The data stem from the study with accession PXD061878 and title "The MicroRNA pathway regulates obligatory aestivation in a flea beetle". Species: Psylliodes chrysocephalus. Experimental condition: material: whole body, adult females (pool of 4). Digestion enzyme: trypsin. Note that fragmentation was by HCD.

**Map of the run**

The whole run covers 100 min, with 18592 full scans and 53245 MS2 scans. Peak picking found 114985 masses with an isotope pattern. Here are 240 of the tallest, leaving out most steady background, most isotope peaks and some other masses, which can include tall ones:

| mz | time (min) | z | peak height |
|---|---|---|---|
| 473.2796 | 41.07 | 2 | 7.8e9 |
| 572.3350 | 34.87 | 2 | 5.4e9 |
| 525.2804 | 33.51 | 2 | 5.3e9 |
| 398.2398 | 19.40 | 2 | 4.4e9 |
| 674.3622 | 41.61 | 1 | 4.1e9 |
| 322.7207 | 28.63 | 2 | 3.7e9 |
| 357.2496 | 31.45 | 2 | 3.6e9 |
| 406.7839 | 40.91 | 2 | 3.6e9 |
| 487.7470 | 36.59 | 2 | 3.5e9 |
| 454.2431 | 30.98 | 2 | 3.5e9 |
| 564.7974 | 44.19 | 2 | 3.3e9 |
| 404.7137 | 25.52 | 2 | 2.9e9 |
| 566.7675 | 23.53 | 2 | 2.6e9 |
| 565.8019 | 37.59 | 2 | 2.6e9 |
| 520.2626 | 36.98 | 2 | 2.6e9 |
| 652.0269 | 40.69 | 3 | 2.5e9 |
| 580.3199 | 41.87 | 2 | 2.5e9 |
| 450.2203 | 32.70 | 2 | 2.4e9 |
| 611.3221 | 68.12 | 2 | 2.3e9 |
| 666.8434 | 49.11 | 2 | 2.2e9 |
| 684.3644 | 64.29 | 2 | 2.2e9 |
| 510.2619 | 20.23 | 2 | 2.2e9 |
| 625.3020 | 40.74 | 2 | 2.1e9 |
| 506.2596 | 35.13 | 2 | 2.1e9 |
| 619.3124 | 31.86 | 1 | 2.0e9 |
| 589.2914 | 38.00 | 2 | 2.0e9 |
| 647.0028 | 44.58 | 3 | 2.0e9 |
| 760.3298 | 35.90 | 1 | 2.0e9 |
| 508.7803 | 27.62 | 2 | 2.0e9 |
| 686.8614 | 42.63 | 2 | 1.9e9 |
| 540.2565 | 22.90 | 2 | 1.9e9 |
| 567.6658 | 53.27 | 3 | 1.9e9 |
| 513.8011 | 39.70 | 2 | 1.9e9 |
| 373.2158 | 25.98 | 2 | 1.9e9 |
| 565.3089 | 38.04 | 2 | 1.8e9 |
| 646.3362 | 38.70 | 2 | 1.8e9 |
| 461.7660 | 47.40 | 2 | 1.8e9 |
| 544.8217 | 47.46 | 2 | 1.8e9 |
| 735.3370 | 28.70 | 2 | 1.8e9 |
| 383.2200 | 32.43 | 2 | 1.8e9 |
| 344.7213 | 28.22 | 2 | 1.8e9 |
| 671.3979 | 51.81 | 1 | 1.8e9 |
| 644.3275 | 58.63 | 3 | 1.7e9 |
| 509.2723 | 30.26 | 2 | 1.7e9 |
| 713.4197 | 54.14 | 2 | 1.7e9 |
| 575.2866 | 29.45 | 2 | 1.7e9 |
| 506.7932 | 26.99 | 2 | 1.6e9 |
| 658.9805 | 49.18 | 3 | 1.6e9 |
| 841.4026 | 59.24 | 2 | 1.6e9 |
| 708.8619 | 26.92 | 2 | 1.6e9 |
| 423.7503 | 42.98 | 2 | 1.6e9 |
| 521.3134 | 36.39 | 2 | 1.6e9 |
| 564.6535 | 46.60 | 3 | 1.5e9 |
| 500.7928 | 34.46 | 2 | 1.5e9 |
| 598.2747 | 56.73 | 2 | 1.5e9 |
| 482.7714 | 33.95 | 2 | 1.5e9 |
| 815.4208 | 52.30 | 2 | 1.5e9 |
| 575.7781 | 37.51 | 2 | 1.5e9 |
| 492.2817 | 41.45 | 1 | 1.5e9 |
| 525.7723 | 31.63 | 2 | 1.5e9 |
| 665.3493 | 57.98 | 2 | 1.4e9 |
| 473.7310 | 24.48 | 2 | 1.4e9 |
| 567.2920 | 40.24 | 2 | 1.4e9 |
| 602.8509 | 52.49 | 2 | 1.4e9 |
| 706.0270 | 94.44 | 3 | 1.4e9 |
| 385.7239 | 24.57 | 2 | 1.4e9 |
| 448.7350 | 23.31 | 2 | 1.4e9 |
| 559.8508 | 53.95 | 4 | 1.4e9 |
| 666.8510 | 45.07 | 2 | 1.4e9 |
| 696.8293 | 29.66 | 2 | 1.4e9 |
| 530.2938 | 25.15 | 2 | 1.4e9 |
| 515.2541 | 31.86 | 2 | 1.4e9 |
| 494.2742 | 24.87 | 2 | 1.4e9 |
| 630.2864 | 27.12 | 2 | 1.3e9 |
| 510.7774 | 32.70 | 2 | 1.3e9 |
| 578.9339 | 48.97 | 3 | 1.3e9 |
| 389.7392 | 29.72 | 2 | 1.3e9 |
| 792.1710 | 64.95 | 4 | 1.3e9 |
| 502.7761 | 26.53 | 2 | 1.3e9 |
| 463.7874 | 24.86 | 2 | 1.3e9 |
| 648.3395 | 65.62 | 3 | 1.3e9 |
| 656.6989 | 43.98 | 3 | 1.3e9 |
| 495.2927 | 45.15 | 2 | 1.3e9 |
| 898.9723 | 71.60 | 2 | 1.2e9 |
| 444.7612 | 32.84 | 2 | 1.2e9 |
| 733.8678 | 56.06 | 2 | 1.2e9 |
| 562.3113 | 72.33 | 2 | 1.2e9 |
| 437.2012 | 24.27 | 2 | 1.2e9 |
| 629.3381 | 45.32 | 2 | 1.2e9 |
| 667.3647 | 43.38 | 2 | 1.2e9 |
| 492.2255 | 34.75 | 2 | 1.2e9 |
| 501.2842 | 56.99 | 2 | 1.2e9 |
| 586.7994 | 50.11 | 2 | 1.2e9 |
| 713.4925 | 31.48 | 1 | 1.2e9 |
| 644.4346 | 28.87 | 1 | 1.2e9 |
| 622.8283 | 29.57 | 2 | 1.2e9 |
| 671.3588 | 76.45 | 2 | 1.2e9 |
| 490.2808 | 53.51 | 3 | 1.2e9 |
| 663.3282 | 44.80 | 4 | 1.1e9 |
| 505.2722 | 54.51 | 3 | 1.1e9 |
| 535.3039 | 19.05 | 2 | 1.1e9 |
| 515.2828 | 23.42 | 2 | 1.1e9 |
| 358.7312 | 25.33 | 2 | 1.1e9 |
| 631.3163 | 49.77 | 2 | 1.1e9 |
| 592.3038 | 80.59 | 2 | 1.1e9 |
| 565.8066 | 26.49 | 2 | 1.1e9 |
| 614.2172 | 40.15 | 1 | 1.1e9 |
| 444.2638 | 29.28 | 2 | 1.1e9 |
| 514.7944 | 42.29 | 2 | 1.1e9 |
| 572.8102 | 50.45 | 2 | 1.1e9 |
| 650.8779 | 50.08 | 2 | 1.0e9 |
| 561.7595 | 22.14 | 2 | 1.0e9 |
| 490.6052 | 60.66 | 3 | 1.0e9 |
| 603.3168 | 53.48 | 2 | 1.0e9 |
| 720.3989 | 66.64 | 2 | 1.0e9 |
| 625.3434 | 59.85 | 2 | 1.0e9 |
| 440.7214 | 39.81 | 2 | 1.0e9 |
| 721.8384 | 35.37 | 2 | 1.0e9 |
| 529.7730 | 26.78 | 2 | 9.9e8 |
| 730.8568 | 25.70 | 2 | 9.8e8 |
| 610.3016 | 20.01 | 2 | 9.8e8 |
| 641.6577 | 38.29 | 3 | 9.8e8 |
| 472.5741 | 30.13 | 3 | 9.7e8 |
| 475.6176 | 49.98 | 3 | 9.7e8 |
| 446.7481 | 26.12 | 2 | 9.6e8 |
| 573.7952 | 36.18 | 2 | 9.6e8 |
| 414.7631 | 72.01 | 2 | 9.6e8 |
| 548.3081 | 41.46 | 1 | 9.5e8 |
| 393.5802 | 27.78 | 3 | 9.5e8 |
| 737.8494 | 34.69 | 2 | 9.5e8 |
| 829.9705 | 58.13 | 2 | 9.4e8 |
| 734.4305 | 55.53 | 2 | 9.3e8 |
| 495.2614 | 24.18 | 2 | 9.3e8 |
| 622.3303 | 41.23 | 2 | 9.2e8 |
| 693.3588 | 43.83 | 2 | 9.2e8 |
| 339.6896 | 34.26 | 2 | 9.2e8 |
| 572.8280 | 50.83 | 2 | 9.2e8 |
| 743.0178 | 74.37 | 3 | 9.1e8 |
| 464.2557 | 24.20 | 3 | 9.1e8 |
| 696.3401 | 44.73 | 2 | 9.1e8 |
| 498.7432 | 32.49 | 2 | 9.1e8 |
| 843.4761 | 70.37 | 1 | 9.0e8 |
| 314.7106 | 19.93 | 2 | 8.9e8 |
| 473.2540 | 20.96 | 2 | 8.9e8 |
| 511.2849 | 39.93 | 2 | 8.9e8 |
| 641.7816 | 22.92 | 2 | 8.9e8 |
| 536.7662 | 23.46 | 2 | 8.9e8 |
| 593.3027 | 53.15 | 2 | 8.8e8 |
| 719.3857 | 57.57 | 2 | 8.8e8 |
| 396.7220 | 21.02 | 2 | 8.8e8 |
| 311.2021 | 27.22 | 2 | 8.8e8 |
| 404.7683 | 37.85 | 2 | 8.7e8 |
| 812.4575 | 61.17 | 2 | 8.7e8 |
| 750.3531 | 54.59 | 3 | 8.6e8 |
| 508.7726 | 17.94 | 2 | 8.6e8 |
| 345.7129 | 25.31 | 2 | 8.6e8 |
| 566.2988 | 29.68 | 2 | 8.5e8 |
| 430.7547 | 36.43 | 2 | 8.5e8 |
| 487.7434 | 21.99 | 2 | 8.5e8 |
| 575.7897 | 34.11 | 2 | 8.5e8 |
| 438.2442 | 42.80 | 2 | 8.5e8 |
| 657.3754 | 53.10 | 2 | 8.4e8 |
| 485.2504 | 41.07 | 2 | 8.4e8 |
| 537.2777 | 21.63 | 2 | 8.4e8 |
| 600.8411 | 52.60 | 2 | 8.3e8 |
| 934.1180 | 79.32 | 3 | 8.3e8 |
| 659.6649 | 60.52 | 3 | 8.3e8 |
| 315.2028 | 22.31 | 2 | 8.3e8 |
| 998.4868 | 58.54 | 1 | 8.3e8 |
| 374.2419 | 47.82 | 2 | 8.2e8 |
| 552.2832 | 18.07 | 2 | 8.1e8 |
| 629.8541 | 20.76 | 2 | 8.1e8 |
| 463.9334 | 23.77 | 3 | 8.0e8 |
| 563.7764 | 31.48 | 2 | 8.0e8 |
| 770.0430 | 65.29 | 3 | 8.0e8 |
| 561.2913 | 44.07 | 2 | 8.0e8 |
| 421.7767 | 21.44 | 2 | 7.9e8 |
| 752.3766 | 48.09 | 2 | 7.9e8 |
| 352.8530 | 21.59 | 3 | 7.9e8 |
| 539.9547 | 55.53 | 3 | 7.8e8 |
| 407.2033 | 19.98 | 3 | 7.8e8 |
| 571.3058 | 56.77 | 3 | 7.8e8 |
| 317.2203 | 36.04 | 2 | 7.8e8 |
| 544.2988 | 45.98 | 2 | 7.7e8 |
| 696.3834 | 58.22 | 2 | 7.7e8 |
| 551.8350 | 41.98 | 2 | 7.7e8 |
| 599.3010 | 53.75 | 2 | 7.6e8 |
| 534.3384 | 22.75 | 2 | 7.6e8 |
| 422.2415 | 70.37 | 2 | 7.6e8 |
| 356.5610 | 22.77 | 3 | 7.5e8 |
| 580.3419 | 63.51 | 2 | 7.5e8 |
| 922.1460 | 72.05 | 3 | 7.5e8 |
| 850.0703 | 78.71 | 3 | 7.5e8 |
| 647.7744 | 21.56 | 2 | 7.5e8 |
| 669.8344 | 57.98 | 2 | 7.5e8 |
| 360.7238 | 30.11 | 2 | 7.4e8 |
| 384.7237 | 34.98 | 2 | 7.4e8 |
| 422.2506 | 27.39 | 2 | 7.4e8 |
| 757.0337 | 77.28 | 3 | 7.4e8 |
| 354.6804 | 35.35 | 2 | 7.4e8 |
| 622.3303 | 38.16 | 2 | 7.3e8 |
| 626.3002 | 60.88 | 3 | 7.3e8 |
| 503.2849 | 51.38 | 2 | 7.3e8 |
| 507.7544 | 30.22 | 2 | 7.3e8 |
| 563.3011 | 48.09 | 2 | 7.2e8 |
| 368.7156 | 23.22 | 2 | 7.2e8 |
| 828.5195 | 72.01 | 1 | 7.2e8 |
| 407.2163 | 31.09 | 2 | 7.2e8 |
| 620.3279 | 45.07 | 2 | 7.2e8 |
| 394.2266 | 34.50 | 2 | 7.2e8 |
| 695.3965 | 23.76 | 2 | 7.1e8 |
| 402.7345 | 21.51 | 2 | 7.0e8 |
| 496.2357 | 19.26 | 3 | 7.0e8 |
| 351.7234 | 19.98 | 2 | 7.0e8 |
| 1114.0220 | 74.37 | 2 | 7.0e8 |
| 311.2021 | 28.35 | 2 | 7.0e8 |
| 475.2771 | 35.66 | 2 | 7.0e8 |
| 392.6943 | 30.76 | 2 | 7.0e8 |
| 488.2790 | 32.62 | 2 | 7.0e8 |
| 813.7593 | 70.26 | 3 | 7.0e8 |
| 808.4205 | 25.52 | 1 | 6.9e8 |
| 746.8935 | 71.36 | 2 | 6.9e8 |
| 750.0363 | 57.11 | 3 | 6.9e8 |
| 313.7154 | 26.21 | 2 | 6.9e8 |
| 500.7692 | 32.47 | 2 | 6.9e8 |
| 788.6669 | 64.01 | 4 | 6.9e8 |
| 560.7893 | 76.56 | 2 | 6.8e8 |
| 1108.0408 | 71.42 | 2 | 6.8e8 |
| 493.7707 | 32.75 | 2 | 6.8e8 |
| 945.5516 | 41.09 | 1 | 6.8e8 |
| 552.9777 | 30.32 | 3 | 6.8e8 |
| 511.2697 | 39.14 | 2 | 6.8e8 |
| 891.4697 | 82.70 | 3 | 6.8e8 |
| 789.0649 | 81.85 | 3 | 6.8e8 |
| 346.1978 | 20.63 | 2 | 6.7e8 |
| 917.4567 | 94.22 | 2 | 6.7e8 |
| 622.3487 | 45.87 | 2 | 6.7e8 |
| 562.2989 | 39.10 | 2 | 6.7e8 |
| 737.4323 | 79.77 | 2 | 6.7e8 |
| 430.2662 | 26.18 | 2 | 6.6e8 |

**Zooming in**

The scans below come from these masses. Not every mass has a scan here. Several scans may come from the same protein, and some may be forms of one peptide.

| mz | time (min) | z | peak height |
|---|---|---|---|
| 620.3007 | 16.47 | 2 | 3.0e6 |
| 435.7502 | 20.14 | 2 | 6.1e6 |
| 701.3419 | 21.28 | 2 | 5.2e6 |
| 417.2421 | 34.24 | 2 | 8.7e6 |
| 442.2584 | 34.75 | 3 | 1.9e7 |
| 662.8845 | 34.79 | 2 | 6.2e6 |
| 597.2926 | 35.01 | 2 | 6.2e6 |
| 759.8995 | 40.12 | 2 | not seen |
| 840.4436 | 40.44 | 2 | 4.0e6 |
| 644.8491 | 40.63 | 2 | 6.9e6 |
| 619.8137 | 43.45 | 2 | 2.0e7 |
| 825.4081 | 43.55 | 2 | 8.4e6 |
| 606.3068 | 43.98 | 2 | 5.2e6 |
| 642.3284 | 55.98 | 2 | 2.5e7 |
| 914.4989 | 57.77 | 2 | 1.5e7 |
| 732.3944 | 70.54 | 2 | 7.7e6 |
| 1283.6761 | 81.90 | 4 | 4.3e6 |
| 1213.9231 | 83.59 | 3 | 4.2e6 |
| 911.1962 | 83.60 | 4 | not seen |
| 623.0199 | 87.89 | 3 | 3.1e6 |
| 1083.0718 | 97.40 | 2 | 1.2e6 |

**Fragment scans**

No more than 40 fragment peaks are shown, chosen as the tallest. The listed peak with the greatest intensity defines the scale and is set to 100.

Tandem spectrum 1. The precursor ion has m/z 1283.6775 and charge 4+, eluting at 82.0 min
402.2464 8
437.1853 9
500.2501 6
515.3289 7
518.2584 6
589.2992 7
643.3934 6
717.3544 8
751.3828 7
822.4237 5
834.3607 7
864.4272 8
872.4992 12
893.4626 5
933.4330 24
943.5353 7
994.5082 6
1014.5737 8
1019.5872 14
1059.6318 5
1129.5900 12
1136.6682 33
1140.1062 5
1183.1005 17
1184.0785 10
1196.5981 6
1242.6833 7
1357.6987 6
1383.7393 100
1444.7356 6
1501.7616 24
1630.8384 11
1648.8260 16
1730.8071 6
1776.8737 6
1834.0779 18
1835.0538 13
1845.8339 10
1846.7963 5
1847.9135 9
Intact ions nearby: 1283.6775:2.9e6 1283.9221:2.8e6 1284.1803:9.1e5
Candidate peptides: no confident match

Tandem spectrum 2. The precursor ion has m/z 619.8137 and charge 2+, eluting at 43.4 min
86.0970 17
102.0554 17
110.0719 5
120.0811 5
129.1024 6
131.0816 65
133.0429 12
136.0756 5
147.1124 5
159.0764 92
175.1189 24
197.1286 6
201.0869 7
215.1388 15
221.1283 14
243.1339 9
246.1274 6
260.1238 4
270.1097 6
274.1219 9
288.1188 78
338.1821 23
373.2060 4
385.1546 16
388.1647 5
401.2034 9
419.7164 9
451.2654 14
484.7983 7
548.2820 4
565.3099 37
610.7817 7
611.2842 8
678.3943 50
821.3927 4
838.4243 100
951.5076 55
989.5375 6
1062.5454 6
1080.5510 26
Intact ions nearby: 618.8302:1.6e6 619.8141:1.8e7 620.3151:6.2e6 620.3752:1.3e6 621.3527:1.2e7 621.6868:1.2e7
Candidate peptides:
- SAELC[+57.0215]LNLYR, very high
What each peak is: 175.1189 y1 | 338.1821 y2 | 451.2654 y3 | 565.3099 y4 | 678.3943 y5 | 838.4243 y6 | 419.7164 y6(2+) | 951.5076 y7 | 1080.5510 y8 | 159.0764 b2 | 288.1188 b3 | 401.2034 b4 | 548.2820 y4-17 | 821.3927 y6-17 | 1062.5454 y8-18 | 270.1097 b3-18 | 131.0816 a2 | 260.1238 a3 | 373.2060 a4 | 201.0869 int. AE | 215.1388 int. EL-28 | 243.1339 int. EL | 246.1274 int. LC[+57.0215]-28 | 274.1219 int. LC[+57.0215] | 388.1647 int. C[+57.0215]LN | 86.0970 imm L/I | 102.0554 imm E | 133.0429 imm C(cam) | 136.0756 imm Y

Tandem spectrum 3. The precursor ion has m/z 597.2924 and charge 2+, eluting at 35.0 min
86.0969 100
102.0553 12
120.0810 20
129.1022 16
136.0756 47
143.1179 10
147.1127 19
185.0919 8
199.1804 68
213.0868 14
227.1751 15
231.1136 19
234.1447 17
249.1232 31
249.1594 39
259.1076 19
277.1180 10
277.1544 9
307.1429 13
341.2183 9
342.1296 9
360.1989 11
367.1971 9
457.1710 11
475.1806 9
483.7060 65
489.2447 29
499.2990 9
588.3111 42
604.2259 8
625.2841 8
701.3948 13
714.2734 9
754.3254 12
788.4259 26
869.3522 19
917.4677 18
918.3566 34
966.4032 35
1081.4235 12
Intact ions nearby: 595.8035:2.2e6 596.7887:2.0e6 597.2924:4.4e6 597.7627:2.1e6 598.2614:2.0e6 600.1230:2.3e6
Candidate peptides:
- LIPDEFDESK with an M+1 precursor, very high
What each peak is: 147.1127 y1 | 234.1447 y2 | 625.2841 y5 | 754.3254 y6 | 869.3522 y7 | 966.4032 y8 | 483.7060 y8(2+) | 227.1751 b2 | 129.1022 y1-18 | 199.1804 a2 | 185.0919 int. PD-28 | 213.0868 int. PD | 249.1232 int. EF-28 | 259.1076 int. EF-18 | 277.1180 int. EF | 342.1296 int. PDE | 604.2259 int. PDEFD | 86.0969 imm L/I | 102.0553 imm E | 120.0810 imm F

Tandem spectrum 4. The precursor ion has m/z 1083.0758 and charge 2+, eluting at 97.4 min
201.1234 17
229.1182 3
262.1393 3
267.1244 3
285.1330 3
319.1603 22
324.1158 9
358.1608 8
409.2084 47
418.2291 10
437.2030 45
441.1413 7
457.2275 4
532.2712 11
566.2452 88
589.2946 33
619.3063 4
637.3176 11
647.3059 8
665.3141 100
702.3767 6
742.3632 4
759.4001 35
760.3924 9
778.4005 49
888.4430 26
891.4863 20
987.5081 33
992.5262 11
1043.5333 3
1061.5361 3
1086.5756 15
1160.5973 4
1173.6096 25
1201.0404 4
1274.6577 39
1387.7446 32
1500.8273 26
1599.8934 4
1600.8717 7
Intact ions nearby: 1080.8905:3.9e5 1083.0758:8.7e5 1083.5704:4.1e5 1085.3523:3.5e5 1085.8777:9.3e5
Candidate peptides:
- [-17.0265]-QPDIEVLLTSVVEGLGNVGDK, very high
What each peak is: 262.1393 y2 | 319.1603 y3 | 418.2291 y4 | 532.2712 y5 | 589.2946 y6 | 702.3767 y7 | 759.4001 y8 | 888.4430 y9 | 987.5081 y10 | 1086.5756 y11 | 1173.6096 y12 | 1274.6577 y13 | 1387.7446 y14 | 1500.8273 y15 | 1599.8934 y16 | 324.1158 b3 | 437.2030 b4 | 566.2452 b5 | 665.3141 b6 | 778.4005 b7 | 891.4863 b8 | 992.5262 b9 | 647.3059 b6-18 | 760.3924 b7-18 | 409.2084 a4 | 637.3176 a6 | 201.1234 int. DI-28 | 229.1182 int. DI | 358.1608 int. DIE | 457.2275 int. DIEV

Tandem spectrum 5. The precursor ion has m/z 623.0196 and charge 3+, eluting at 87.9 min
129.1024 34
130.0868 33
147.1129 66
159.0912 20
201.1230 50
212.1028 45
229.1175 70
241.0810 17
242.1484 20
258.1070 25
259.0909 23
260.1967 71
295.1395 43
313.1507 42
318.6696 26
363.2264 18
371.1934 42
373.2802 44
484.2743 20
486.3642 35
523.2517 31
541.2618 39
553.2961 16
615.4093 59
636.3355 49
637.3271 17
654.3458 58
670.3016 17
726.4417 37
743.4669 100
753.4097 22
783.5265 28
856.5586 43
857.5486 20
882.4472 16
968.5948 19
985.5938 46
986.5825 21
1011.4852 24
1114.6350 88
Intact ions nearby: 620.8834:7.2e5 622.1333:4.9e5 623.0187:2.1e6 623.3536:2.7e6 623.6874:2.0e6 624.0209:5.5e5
Candidate peptides:
- IDLPNTVEELQELILK, very high
What each peak is: 147.1129 y1 | 260.1967 y2 | 373.2802 y3 | 486.3642 y4 | 615.4093 y5 | 743.4669 y6 | 856.5586 y7 | 985.5938 y8 | 1114.6350 y9 | 229.1175 b2 | 553.2961 b5 | 654.3458 b6 | 753.4097 b7 | 882.4472 b8 | 129.1024 y1-18 | 130.0868 y1-17 | 726.4417 y6-17 | 363.2264 y6-18(2+) | 636.3355 b6-18 | 201.1230 a2 | 212.1028 int. PN | 241.0810 int. EE-18 | 242.1484 int. LQ | 258.1070 int. QE | 259.0909 int. EE | 295.1395 int. PNT-18 | 313.1507 int. PNT | 371.1934 int. ELQ | 484.2743 int. LQEL | 541.2618 int. PNTVE | 670.3016 int. PNTVEE

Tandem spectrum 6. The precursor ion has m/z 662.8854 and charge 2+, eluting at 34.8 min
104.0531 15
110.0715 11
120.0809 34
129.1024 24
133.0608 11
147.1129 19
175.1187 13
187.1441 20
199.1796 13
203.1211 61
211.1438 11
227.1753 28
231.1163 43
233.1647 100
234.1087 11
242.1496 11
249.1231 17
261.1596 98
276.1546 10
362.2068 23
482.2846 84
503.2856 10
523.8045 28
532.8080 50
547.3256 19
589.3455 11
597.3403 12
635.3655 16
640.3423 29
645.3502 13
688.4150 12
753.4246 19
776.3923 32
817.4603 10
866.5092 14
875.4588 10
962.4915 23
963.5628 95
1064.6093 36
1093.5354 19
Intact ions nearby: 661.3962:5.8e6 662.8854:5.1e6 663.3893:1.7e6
Candidate peptides:
- IFTPLLHQVEK, very high
What each peak is: 147.1129 y1 | 276.1546 y2 | 503.2856 y4 | 640.3423 y5 | 753.4246 y6 | 866.5092 y7 | 963.5628 y8 | 482.2846 y8(2+) | 1064.6093 y9 | 532.8080 y9(2+) | 261.1596 b2 | 362.2068 b3 | 129.1024 y1-18 | 523.8045 y9-18(2+) | 597.3403 y10-18(2+) | 233.1647 a2 | 199.1796 int. LL-28 | 211.1438 int. PL | 227.1753 int. LL | 249.1231 int. FT | 589.3455 int. PLLHQ | 688.4150 int. PLLHQV | 110.0715 imm H | 120.0809 imm F

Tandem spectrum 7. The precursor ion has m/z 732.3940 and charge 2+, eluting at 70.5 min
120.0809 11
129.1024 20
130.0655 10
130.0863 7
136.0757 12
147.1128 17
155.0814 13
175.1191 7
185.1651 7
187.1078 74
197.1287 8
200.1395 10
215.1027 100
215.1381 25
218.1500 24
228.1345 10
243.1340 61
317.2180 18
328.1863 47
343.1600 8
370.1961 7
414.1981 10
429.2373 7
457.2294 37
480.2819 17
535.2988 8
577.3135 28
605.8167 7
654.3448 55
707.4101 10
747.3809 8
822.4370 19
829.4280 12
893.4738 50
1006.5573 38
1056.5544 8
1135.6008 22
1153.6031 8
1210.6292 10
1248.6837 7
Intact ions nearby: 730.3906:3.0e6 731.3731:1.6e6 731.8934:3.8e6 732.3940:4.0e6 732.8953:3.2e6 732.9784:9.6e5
Candidate peptides:
- GVPGPGGIFLFGSMK, high
What each peak is: 147.1128 y1 | 829.4280 y7 | 1056.5544 y10 | 1153.6031 y11 | 577.3135 y11(2+) | 1210.6292 y12 | 605.8167 y12(2+) | 654.3448 y13(2+) | 130.0863 y1-17 | 1135.6008 y11-18 | 129.1024 a2 | 228.1345 int. GGI | 120.0809 imm F
Another precursor seems to contribute: DVLEIADNLYVAK, 2+, precursor 731.89. Ions: 215.1027 b2 | 218.1500 y2 | 317.2180 y3 | 328.1863 b3 | 457.2294 b4 | 480.2819 y4 | 707.4101 y6 | 822.4370 y7 | 893.4738 y8 | 1006.5573 y9 | 1248.6837 y11

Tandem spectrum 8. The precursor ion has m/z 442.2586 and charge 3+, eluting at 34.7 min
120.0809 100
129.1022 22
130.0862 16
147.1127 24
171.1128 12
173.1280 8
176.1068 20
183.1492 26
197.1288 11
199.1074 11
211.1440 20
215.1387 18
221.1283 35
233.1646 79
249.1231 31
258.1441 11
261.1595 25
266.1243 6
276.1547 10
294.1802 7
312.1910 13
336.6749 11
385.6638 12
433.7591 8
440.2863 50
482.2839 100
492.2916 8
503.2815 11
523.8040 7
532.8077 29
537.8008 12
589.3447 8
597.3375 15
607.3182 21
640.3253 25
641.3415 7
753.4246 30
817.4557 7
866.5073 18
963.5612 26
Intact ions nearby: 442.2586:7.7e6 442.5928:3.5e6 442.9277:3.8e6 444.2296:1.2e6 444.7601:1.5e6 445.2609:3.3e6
The same neutral mass as scan 6, at another charge and at about the same time. Shared peaks include that scan's y1, y2, y4, y6, y7, y8, y8(2+) and y9(2+).
Candidate peptides:
- IFTPLLHQVEK, very high
What each peak is: 147.1127 y1 | 276.1547 y2 | 503.2815 y4 | 753.4246 y6 | 866.5073 y7 | 433.7591 y7(2+) | 963.5612 y8 | 482.2839 y8(2+) | 532.8077 y9(2+) | 261.1595 b2 | 129.1022 y1-18 | 130.0862 y1-17 | 258.1441 y2-18 | 523.8040 y9-18(2+) | 597.3375 y10-18(2+) | 233.1646 a2 | 171.1128 int. TP-28 | 183.1492 int. PL-28 | 199.1074 int. TP | 211.1440 int. PL | 221.1283 int. FT-28 | 249.1231 int. FT | 266.1243 int. HQ | 294.1802 int. TPL-18 | 312.1910 int. TPL | 492.2916 int. LLHQ | 589.3447 int. PLLHQ | 120.0809 imm F

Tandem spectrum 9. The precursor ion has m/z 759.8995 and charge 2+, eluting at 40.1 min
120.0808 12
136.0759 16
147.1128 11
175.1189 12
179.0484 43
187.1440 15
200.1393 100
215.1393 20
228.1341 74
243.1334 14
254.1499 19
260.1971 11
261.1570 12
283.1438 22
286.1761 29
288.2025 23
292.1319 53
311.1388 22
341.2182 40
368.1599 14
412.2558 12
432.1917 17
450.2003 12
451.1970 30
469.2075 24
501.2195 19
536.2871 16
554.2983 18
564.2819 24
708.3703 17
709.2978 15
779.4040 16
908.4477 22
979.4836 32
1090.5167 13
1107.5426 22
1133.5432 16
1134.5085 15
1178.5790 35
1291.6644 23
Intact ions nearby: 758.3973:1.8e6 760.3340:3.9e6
Candidate peptides:
- NILAQAEATQNFAK, very high
What each peak is: 147.1128 y1 | 708.3703 y6 | 779.4040 y7 | 908.4477 y8 | 979.4836 y9 | 1107.5426 y10 | 1178.5790 y11 | 1291.6644 y12 | 228.1341 b2 | 341.2182 b3 | 412.2558 b4 | 1090.5167 y10-17 | 200.1393 a2 | 120.0808 imm F

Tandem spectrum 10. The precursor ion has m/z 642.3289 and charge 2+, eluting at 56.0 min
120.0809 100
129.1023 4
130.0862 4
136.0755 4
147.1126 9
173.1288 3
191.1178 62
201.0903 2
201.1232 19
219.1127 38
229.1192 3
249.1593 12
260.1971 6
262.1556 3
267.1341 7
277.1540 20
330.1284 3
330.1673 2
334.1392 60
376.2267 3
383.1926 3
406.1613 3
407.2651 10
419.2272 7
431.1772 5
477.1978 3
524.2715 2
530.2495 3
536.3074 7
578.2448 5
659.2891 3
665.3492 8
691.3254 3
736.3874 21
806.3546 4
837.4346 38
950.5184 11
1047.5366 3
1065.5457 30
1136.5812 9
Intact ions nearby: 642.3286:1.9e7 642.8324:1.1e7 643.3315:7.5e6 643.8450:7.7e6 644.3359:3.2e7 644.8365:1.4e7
Candidate peptides:
- FADLTAEEFIK, very high
What each peak is: 147.1126 y1 | 260.1971 y2 | 407.2651 y3 | 536.3074 y4 | 665.3492 y5 | 736.3874 y6 | 837.4346 y7 | 950.5184 y8 | 1065.5457 y9 | 1136.5812 y10 | 219.1127 b2 | 334.1392 b3 | 129.1023 y1-18 | 130.0862 y1-17 | 1047.5366 y9-18 | 524.2715 y9-18(2+) | 191.1178 a2 | 201.1232 int. DL-28 | 229.1192 int. DL | 330.1284 int. AEE | 330.1673 int. DLT | 406.1613 int. EEF | 431.1772 int. TAEE | 477.1978 int. AEEF | 120.0809 imm F

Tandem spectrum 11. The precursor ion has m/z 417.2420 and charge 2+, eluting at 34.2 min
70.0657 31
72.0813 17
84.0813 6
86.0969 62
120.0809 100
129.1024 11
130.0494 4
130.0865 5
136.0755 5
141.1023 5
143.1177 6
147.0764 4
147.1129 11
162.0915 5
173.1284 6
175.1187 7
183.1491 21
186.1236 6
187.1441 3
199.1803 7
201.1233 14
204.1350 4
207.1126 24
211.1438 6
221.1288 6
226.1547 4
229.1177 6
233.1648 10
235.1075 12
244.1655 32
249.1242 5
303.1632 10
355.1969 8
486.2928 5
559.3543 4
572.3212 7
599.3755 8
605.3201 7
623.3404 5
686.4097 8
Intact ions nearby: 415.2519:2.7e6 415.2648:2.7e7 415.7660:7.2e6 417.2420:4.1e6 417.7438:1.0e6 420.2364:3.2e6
Candidate peptides:
- FSLIEPK, very high
What each peak is: 147.1129 y1 | 244.1655 y2 | 486.2928 y4 | 599.3755 y5 | 686.4097 y6 | 235.1075 b2 | 129.1024 y1-18 | 130.0865 y1-17 | 226.1547 y2-18 | 355.1969 y3-18 | 207.1126 a2 | 173.1284 int. SL-28 | 201.1233 int. SL | 70.0657 imm P | 84.0813 imm K-17 | 86.0969 imm L/I | 120.0809 imm F

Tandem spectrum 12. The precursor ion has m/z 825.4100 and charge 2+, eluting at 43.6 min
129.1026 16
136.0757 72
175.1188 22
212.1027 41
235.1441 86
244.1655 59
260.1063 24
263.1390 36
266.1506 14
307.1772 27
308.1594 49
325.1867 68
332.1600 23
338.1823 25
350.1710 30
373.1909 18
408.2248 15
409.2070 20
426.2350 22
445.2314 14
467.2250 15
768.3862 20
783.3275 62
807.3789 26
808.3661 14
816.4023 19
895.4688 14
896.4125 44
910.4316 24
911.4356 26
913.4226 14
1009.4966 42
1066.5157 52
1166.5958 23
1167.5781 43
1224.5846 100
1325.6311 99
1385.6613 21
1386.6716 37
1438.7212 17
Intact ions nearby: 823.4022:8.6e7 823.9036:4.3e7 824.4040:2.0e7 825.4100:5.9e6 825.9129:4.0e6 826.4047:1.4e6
Candidate peptides:
- NPLTGTGLISNDEYR, very high
What each peak is: 175.1188 y1 | 338.1823 y2 | 467.2250 y3 | 783.3275 y6 | 896.4125 y7 | 1009.4966 y8 | 1066.5157 y9 | 1224.5846 y11 | 1325.6311 y12 | 1438.7212 y13 | 768.3862 y14(2+) | 212.1027 b2 | 325.1867 b3 | 426.2350 b4 | 307.1772 b3-18 | 308.1594 b3-17 | 408.2248 b4-18 | 409.2070 b4-17 | 816.4023 p-18(2+) | 136.0757 imm Y

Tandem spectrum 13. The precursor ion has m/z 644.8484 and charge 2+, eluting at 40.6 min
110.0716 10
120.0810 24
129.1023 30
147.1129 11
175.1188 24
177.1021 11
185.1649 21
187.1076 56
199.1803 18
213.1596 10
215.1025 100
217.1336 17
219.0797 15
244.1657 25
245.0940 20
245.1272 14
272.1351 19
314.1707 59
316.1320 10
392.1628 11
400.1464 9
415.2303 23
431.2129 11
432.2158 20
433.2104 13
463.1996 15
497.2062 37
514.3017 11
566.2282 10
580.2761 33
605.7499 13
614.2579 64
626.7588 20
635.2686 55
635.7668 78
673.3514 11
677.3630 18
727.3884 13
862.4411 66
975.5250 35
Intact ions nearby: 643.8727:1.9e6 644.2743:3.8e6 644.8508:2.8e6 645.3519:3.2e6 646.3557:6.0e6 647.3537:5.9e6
Candidate peptides:
- DVVLGQYVGNPK, very high
What each peak is: 147.1129 y1 | 244.1657 y2 | 415.2303 y4 | 514.3017 y5 | 677.3630 y6 | 862.4411 y8 | 975.5250 y9 | 215.1025 b2 | 314.1707 b3 | 129.1023 y1-18 | 187.1076 a2

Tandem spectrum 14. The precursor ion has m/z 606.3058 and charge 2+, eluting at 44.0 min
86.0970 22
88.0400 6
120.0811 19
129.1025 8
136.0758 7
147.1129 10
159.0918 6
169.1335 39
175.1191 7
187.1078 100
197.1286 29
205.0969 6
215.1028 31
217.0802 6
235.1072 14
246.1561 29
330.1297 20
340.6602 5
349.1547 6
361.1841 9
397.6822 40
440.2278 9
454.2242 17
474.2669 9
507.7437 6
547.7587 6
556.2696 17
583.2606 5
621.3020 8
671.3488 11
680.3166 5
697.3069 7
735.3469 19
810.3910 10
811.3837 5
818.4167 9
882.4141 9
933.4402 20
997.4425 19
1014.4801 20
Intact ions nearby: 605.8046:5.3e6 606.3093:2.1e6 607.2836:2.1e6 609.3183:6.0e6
Candidate peptides:
- VPPGGFSHNLW with an M+1 precursor, low
What each peak is: 205.0969 y1 | 1014.4801 y9 | 507.7437 y9(2+) | 556.2696 y10(2+) | 197.1286 b2 | 547.7587 y10-17(2+) | 169.1335 a2 | 583.2606 int. PGGFSH | 86.0970 imm L/I | 120.0811 imm F | 159.0918 imm W

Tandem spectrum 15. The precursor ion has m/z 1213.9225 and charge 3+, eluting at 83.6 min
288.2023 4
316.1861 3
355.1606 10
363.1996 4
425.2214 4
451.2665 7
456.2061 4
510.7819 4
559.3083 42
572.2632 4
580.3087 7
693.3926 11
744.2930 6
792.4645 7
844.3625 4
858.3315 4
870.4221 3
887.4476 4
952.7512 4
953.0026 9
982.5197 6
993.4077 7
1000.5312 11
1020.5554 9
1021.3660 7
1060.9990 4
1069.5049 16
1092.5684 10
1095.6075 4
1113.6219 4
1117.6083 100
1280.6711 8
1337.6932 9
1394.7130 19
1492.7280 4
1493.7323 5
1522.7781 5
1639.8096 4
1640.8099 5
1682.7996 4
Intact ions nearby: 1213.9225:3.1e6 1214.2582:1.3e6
Candidate peptides:
- TITLSEQNLIDC[+57.0215]LPQETC[+57.0215]QGGYPPMVLEYLR with an M+1 precursor, very high
What each peak is: 288.2023 y2 | 451.2665 y3 | 580.3087 y4 | 693.3926 y5 | 792.4645 y6 | 1020.5554 y8 | 510.7819 y8(2+) | 1117.6083 y9 | 559.3083 y9(2+) | 1280.6711 y10 | 1337.6932 y11 | 1394.7130 y12 | 1522.7781 y13 | 1682.7996 y14 | 1069.5049 y18(2+) | 316.1861 b3 | 887.4476 b8 | 1000.5312 b9 | 1113.6219 b10 | 1060.9990 y18-17(2+) | 870.4221 b8-17 | 982.5197 b9-18 | 1095.6075 b10-18 | 355.1606 int. PQE | 425.2214 int. PPMV | 456.2061 int. PQET | 744.2930 int. PQETC[+57.0215]Q

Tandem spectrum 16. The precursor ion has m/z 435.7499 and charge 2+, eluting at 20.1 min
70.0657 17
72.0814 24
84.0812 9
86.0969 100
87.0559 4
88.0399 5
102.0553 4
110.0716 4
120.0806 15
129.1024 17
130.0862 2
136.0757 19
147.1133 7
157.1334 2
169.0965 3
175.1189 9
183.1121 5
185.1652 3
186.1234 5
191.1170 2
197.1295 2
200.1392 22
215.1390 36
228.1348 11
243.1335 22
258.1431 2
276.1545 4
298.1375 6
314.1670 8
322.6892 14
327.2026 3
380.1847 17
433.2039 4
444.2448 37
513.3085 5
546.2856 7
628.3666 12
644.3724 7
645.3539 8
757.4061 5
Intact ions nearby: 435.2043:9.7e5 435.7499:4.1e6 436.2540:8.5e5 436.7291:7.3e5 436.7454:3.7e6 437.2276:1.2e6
Candidate peptides:
- IEAIPAEK, very high
What each peak is: 147.1133 y1 | 276.1545 y2 | 444.2448 y4 | 628.3666 y6 | 757.4061 y7 | 243.1335 b2 | 314.1670 b3 | 129.1024 y1-18 | 130.0862 y1-17 | 258.1431 y2-18 | 215.1390 a2 | 169.0965 int. PA | 298.1375 int. PAE | 70.0657 imm P | 84.0812 imm K-17 | 86.0969 imm L/I | 102.0553 imm E

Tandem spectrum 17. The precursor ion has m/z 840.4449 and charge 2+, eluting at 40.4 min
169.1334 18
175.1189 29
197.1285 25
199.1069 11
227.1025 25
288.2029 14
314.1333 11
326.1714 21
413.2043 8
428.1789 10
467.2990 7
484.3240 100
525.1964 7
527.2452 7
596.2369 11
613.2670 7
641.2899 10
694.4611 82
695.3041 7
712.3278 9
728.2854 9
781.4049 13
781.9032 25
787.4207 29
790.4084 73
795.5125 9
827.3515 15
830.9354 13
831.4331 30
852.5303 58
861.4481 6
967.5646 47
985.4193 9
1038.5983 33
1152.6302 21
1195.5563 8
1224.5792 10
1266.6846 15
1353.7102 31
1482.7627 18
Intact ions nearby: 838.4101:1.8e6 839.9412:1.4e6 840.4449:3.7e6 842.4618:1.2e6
Candidate peptides:
- VPESNNADGTPIPVIR with an M+1 precursor, very high
What each peak is: 175.1189 y1 | 288.2029 y2 | 484.3240 y4 | 694.4611 y6 | 795.5125 y7 | 852.5303 y8 | 967.5646 y9 | 1038.5983 y10 | 1152.6302 y11 | 1266.6846 y12 | 1353.7102 y13 | 1482.7627 y14 | 790.4084 y15(2+) | 197.1285 b2 | 326.1714 b3 | 413.2043 b4 | 527.2452 b5 | 641.2899 b6 | 712.3278 b7 | 827.3515 b8 | 985.4193 b10 | 1195.5563 b12 | 467.2990 y4-17 | 781.4049 y15-18(2+) | 781.9032 y15-17(2+) | 695.3041 b7-17 | 169.1334 a2 | 830.9354 p-18(2+) | 831.4331 p-17(2+) | 199.1069 int. TP | 227.1025 int. PE | 314.1333 int. PES | 428.1789 int. PESN

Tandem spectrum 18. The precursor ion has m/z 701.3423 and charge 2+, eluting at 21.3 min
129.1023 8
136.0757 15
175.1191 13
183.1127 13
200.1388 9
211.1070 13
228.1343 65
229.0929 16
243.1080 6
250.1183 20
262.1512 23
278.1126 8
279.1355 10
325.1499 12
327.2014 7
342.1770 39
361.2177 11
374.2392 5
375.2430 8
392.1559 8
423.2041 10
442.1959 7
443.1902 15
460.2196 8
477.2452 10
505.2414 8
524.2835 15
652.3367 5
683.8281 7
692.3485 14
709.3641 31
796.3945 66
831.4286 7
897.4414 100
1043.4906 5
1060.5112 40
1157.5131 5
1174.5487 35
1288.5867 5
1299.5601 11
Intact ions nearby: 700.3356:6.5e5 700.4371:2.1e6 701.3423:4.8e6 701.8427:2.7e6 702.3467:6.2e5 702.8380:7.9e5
Candidate peptides:
- LNNYTSGQYVSR, very high
What each peak is: 175.1191 y1 | 262.1512 y2 | 361.2177 y3 | 524.2835 y4 | 652.3367 y5 | 709.3641 y6 | 796.3945 y7 | 897.4414 y8 | 1060.5112 y9 | 1174.5487 y10 | 1288.5867 y11 | 228.1343 b2 | 342.1770 b3 | 505.2414 b4 | 1157.5131 y10-17 | 211.1070 b2-17 | 325.1499 b3-17 | 200.1388 a2 | 477.2452 a4 | 229.0929 int. NN | 250.1183 int. NY-28 | 278.1126 int. NY | 392.1559 int. NNY | 136.0757 imm Y

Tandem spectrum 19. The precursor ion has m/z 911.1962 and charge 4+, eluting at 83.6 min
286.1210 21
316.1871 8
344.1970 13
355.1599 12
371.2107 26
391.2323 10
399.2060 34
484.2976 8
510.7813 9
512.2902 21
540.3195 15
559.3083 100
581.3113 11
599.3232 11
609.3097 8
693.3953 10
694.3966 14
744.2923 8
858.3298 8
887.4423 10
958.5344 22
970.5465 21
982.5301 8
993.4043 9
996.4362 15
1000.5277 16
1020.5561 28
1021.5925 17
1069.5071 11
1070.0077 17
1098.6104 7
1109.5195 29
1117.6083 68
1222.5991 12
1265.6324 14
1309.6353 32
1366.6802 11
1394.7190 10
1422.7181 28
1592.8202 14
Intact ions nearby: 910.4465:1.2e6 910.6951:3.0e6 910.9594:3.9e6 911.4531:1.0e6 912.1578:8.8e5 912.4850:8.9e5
Candidate peptides:
- TITLSEQNLIDC[+57.0215]LPQETC[+57.0215]QGGYPPMVLEYLR with an M+3 precursor, high
What each peak is: 693.3953 y5 | 1020.5561 y8 | 510.7813 y8(2+) | 1117.6083 y9 | 559.3083 y9(2+) | 1394.7190 y12 | 1069.5071 y18(2+) | 316.1871 b3 | 887.4423 b8 | 1000.5277 b9 | 982.5301 b9-18 | 355.1599 int. PQE | 694.3966 y5+i | 1070.0077 y18(2+)+i

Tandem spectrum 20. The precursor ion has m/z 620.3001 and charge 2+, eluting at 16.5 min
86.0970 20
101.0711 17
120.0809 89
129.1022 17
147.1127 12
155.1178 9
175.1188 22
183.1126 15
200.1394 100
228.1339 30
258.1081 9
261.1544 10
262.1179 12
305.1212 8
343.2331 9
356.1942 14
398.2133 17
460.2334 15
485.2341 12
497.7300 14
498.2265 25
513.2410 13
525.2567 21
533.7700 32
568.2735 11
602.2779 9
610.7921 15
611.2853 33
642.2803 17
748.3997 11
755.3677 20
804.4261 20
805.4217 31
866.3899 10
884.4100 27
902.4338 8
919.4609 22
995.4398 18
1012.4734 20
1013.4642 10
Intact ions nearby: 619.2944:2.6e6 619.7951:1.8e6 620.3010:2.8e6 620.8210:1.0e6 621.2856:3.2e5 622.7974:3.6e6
Candidate peptides:
- NLQEIEDHNK, very high
What each peak is: 147.1127 y1 | 261.1544 y2 | 398.2133 y3 | 513.2410 y4 | 642.2803 y5 | 755.3677 y6 | 884.4100 y7 | 1012.4734 y8 | 228.1339 b2 | 356.1942 b3 | 485.2341 b4 | 129.1022 y1-18 | 866.3899 y7-18 | 995.4398 y8-17 | 497.7300 y8-18(2+) | 498.2265 y8-17(2+) | 200.1394 a2 | 258.1081 int. QE | 86.0970 imm L/I | 101.0711 imm Q

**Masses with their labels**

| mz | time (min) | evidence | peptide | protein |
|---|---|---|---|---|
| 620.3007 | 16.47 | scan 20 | NLQEIEDHNK | Uncharacterized protein (A0A9P0G8H0) |
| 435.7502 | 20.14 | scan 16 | IEAIPAEK | Uncharacterized protein (A0A9P0GJJ2) |
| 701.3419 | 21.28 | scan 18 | LNNYTSGQYVSR | Glucose-6-phosphate 1-dehydrogenase (A0A9P0CN54) |
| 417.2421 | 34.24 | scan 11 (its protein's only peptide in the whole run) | FSLIEPK | MOB kinase activator-like 2 (A0A9P0CSN6) (rests on one peptide) |
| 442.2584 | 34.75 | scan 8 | IFTPLLHQVEK | a variant or close relative of Glucose-6-phosphate 1-dehydrogenase (A0A9P0CN54) |
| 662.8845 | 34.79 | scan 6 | IFTPLLHQVEK | a variant or close relative of Glucose-6-phosphate 1-dehydrogenase (A0A9P0CN54) |
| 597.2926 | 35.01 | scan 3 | LIPDEFDESK with an M+1 precursor | Glucose-6-phosphate 1-dehydrogenase (A0A9P0CN54) |
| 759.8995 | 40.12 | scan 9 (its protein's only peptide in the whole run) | NILAQAEATQNFAK | Uncharacterized protein (A0A9P0GA62) (rests on one peptide) |
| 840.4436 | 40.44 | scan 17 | VPESNNADGTPIPVIR with an M+1 precursor | Uncharacterized protein (A0A9P0GJJ2) |
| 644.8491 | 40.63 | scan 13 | DVVLGQYVGNPK | Glucose-6-phosphate 1-dehydrogenase (A0A9P0CN54) |
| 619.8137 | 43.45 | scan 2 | SAELC[+57.0215]LNLYR | Glucose-6-phosphate 1-dehydrogenase (A0A9P0CN54) |
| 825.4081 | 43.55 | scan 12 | NPLTGTGLISNDEYR | Uncharacterized protein (A0A9P0GJJ2) |
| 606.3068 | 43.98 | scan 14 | VPPGGFSHNLW with an M+1 precursor (uncertain) | Uncharacterized protein (A0A9P0GJJ2), if the peptide is right |
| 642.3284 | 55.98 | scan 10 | FADLTAEEFIK | Uncharacterized protein (A0A9P0G8H0) |
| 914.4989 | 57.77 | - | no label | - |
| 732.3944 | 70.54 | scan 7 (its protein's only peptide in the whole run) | GVPGPGGIFLFGSMK | Cytochrome P450 (A0A9P0CK57) (rests on one peptide) |
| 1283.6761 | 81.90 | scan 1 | no label | - |
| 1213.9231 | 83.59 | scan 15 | TITLSEQNLIDC[+57.0215]LPQETC[+57.0215]QGGYPPMVLEYLR with an M+1 precursor | Uncharacterized protein (A0A9P0G8H0) |
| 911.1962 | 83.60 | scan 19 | TITLSEQNLIDC[+57.0215]LPQETC[+57.0215]QGGYPPMVLEYLR with an M+3 precursor | Uncharacterized protein (A0A9P0G8H0) |
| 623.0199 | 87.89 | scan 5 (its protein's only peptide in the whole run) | IDLPNTVEELQELILK | FYVE-type domain-containing protein (A0A9P0GF21) (rests on one peptide) |
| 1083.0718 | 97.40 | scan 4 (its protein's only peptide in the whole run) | [-17.0265]-QPDIEVLLTSVVEGLGNVGDK | Large ribosomal subunit protein bL9m (A0A9P0GF91) (rests on one peptide) |

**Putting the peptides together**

- Scans 2, 3, 6, 8, 13 and 18: 5 peptides of Glucose-6-phosphate 1-dehydrogenase (PSYICH_LOCUS4146, A0A9P0CN54) or of its close relatives.
- Scans 10, 15, 19 and 20: 3 peptides of Uncharacterized protein (PSYICH_LOCUS1819, A0A9P0G8H0). These scans cover residues 51-60, 76-86 and 152-182 of its 320 residues.
- Scans 12, 16 and 17: 3 peptides of Uncharacterized protein (PSYICH_LOCUS12304, A0A9P0GJJ2). These scans cover residues 9-24, 124-131 and 233-247 of its 293 residues. Scan 14 may belong here too.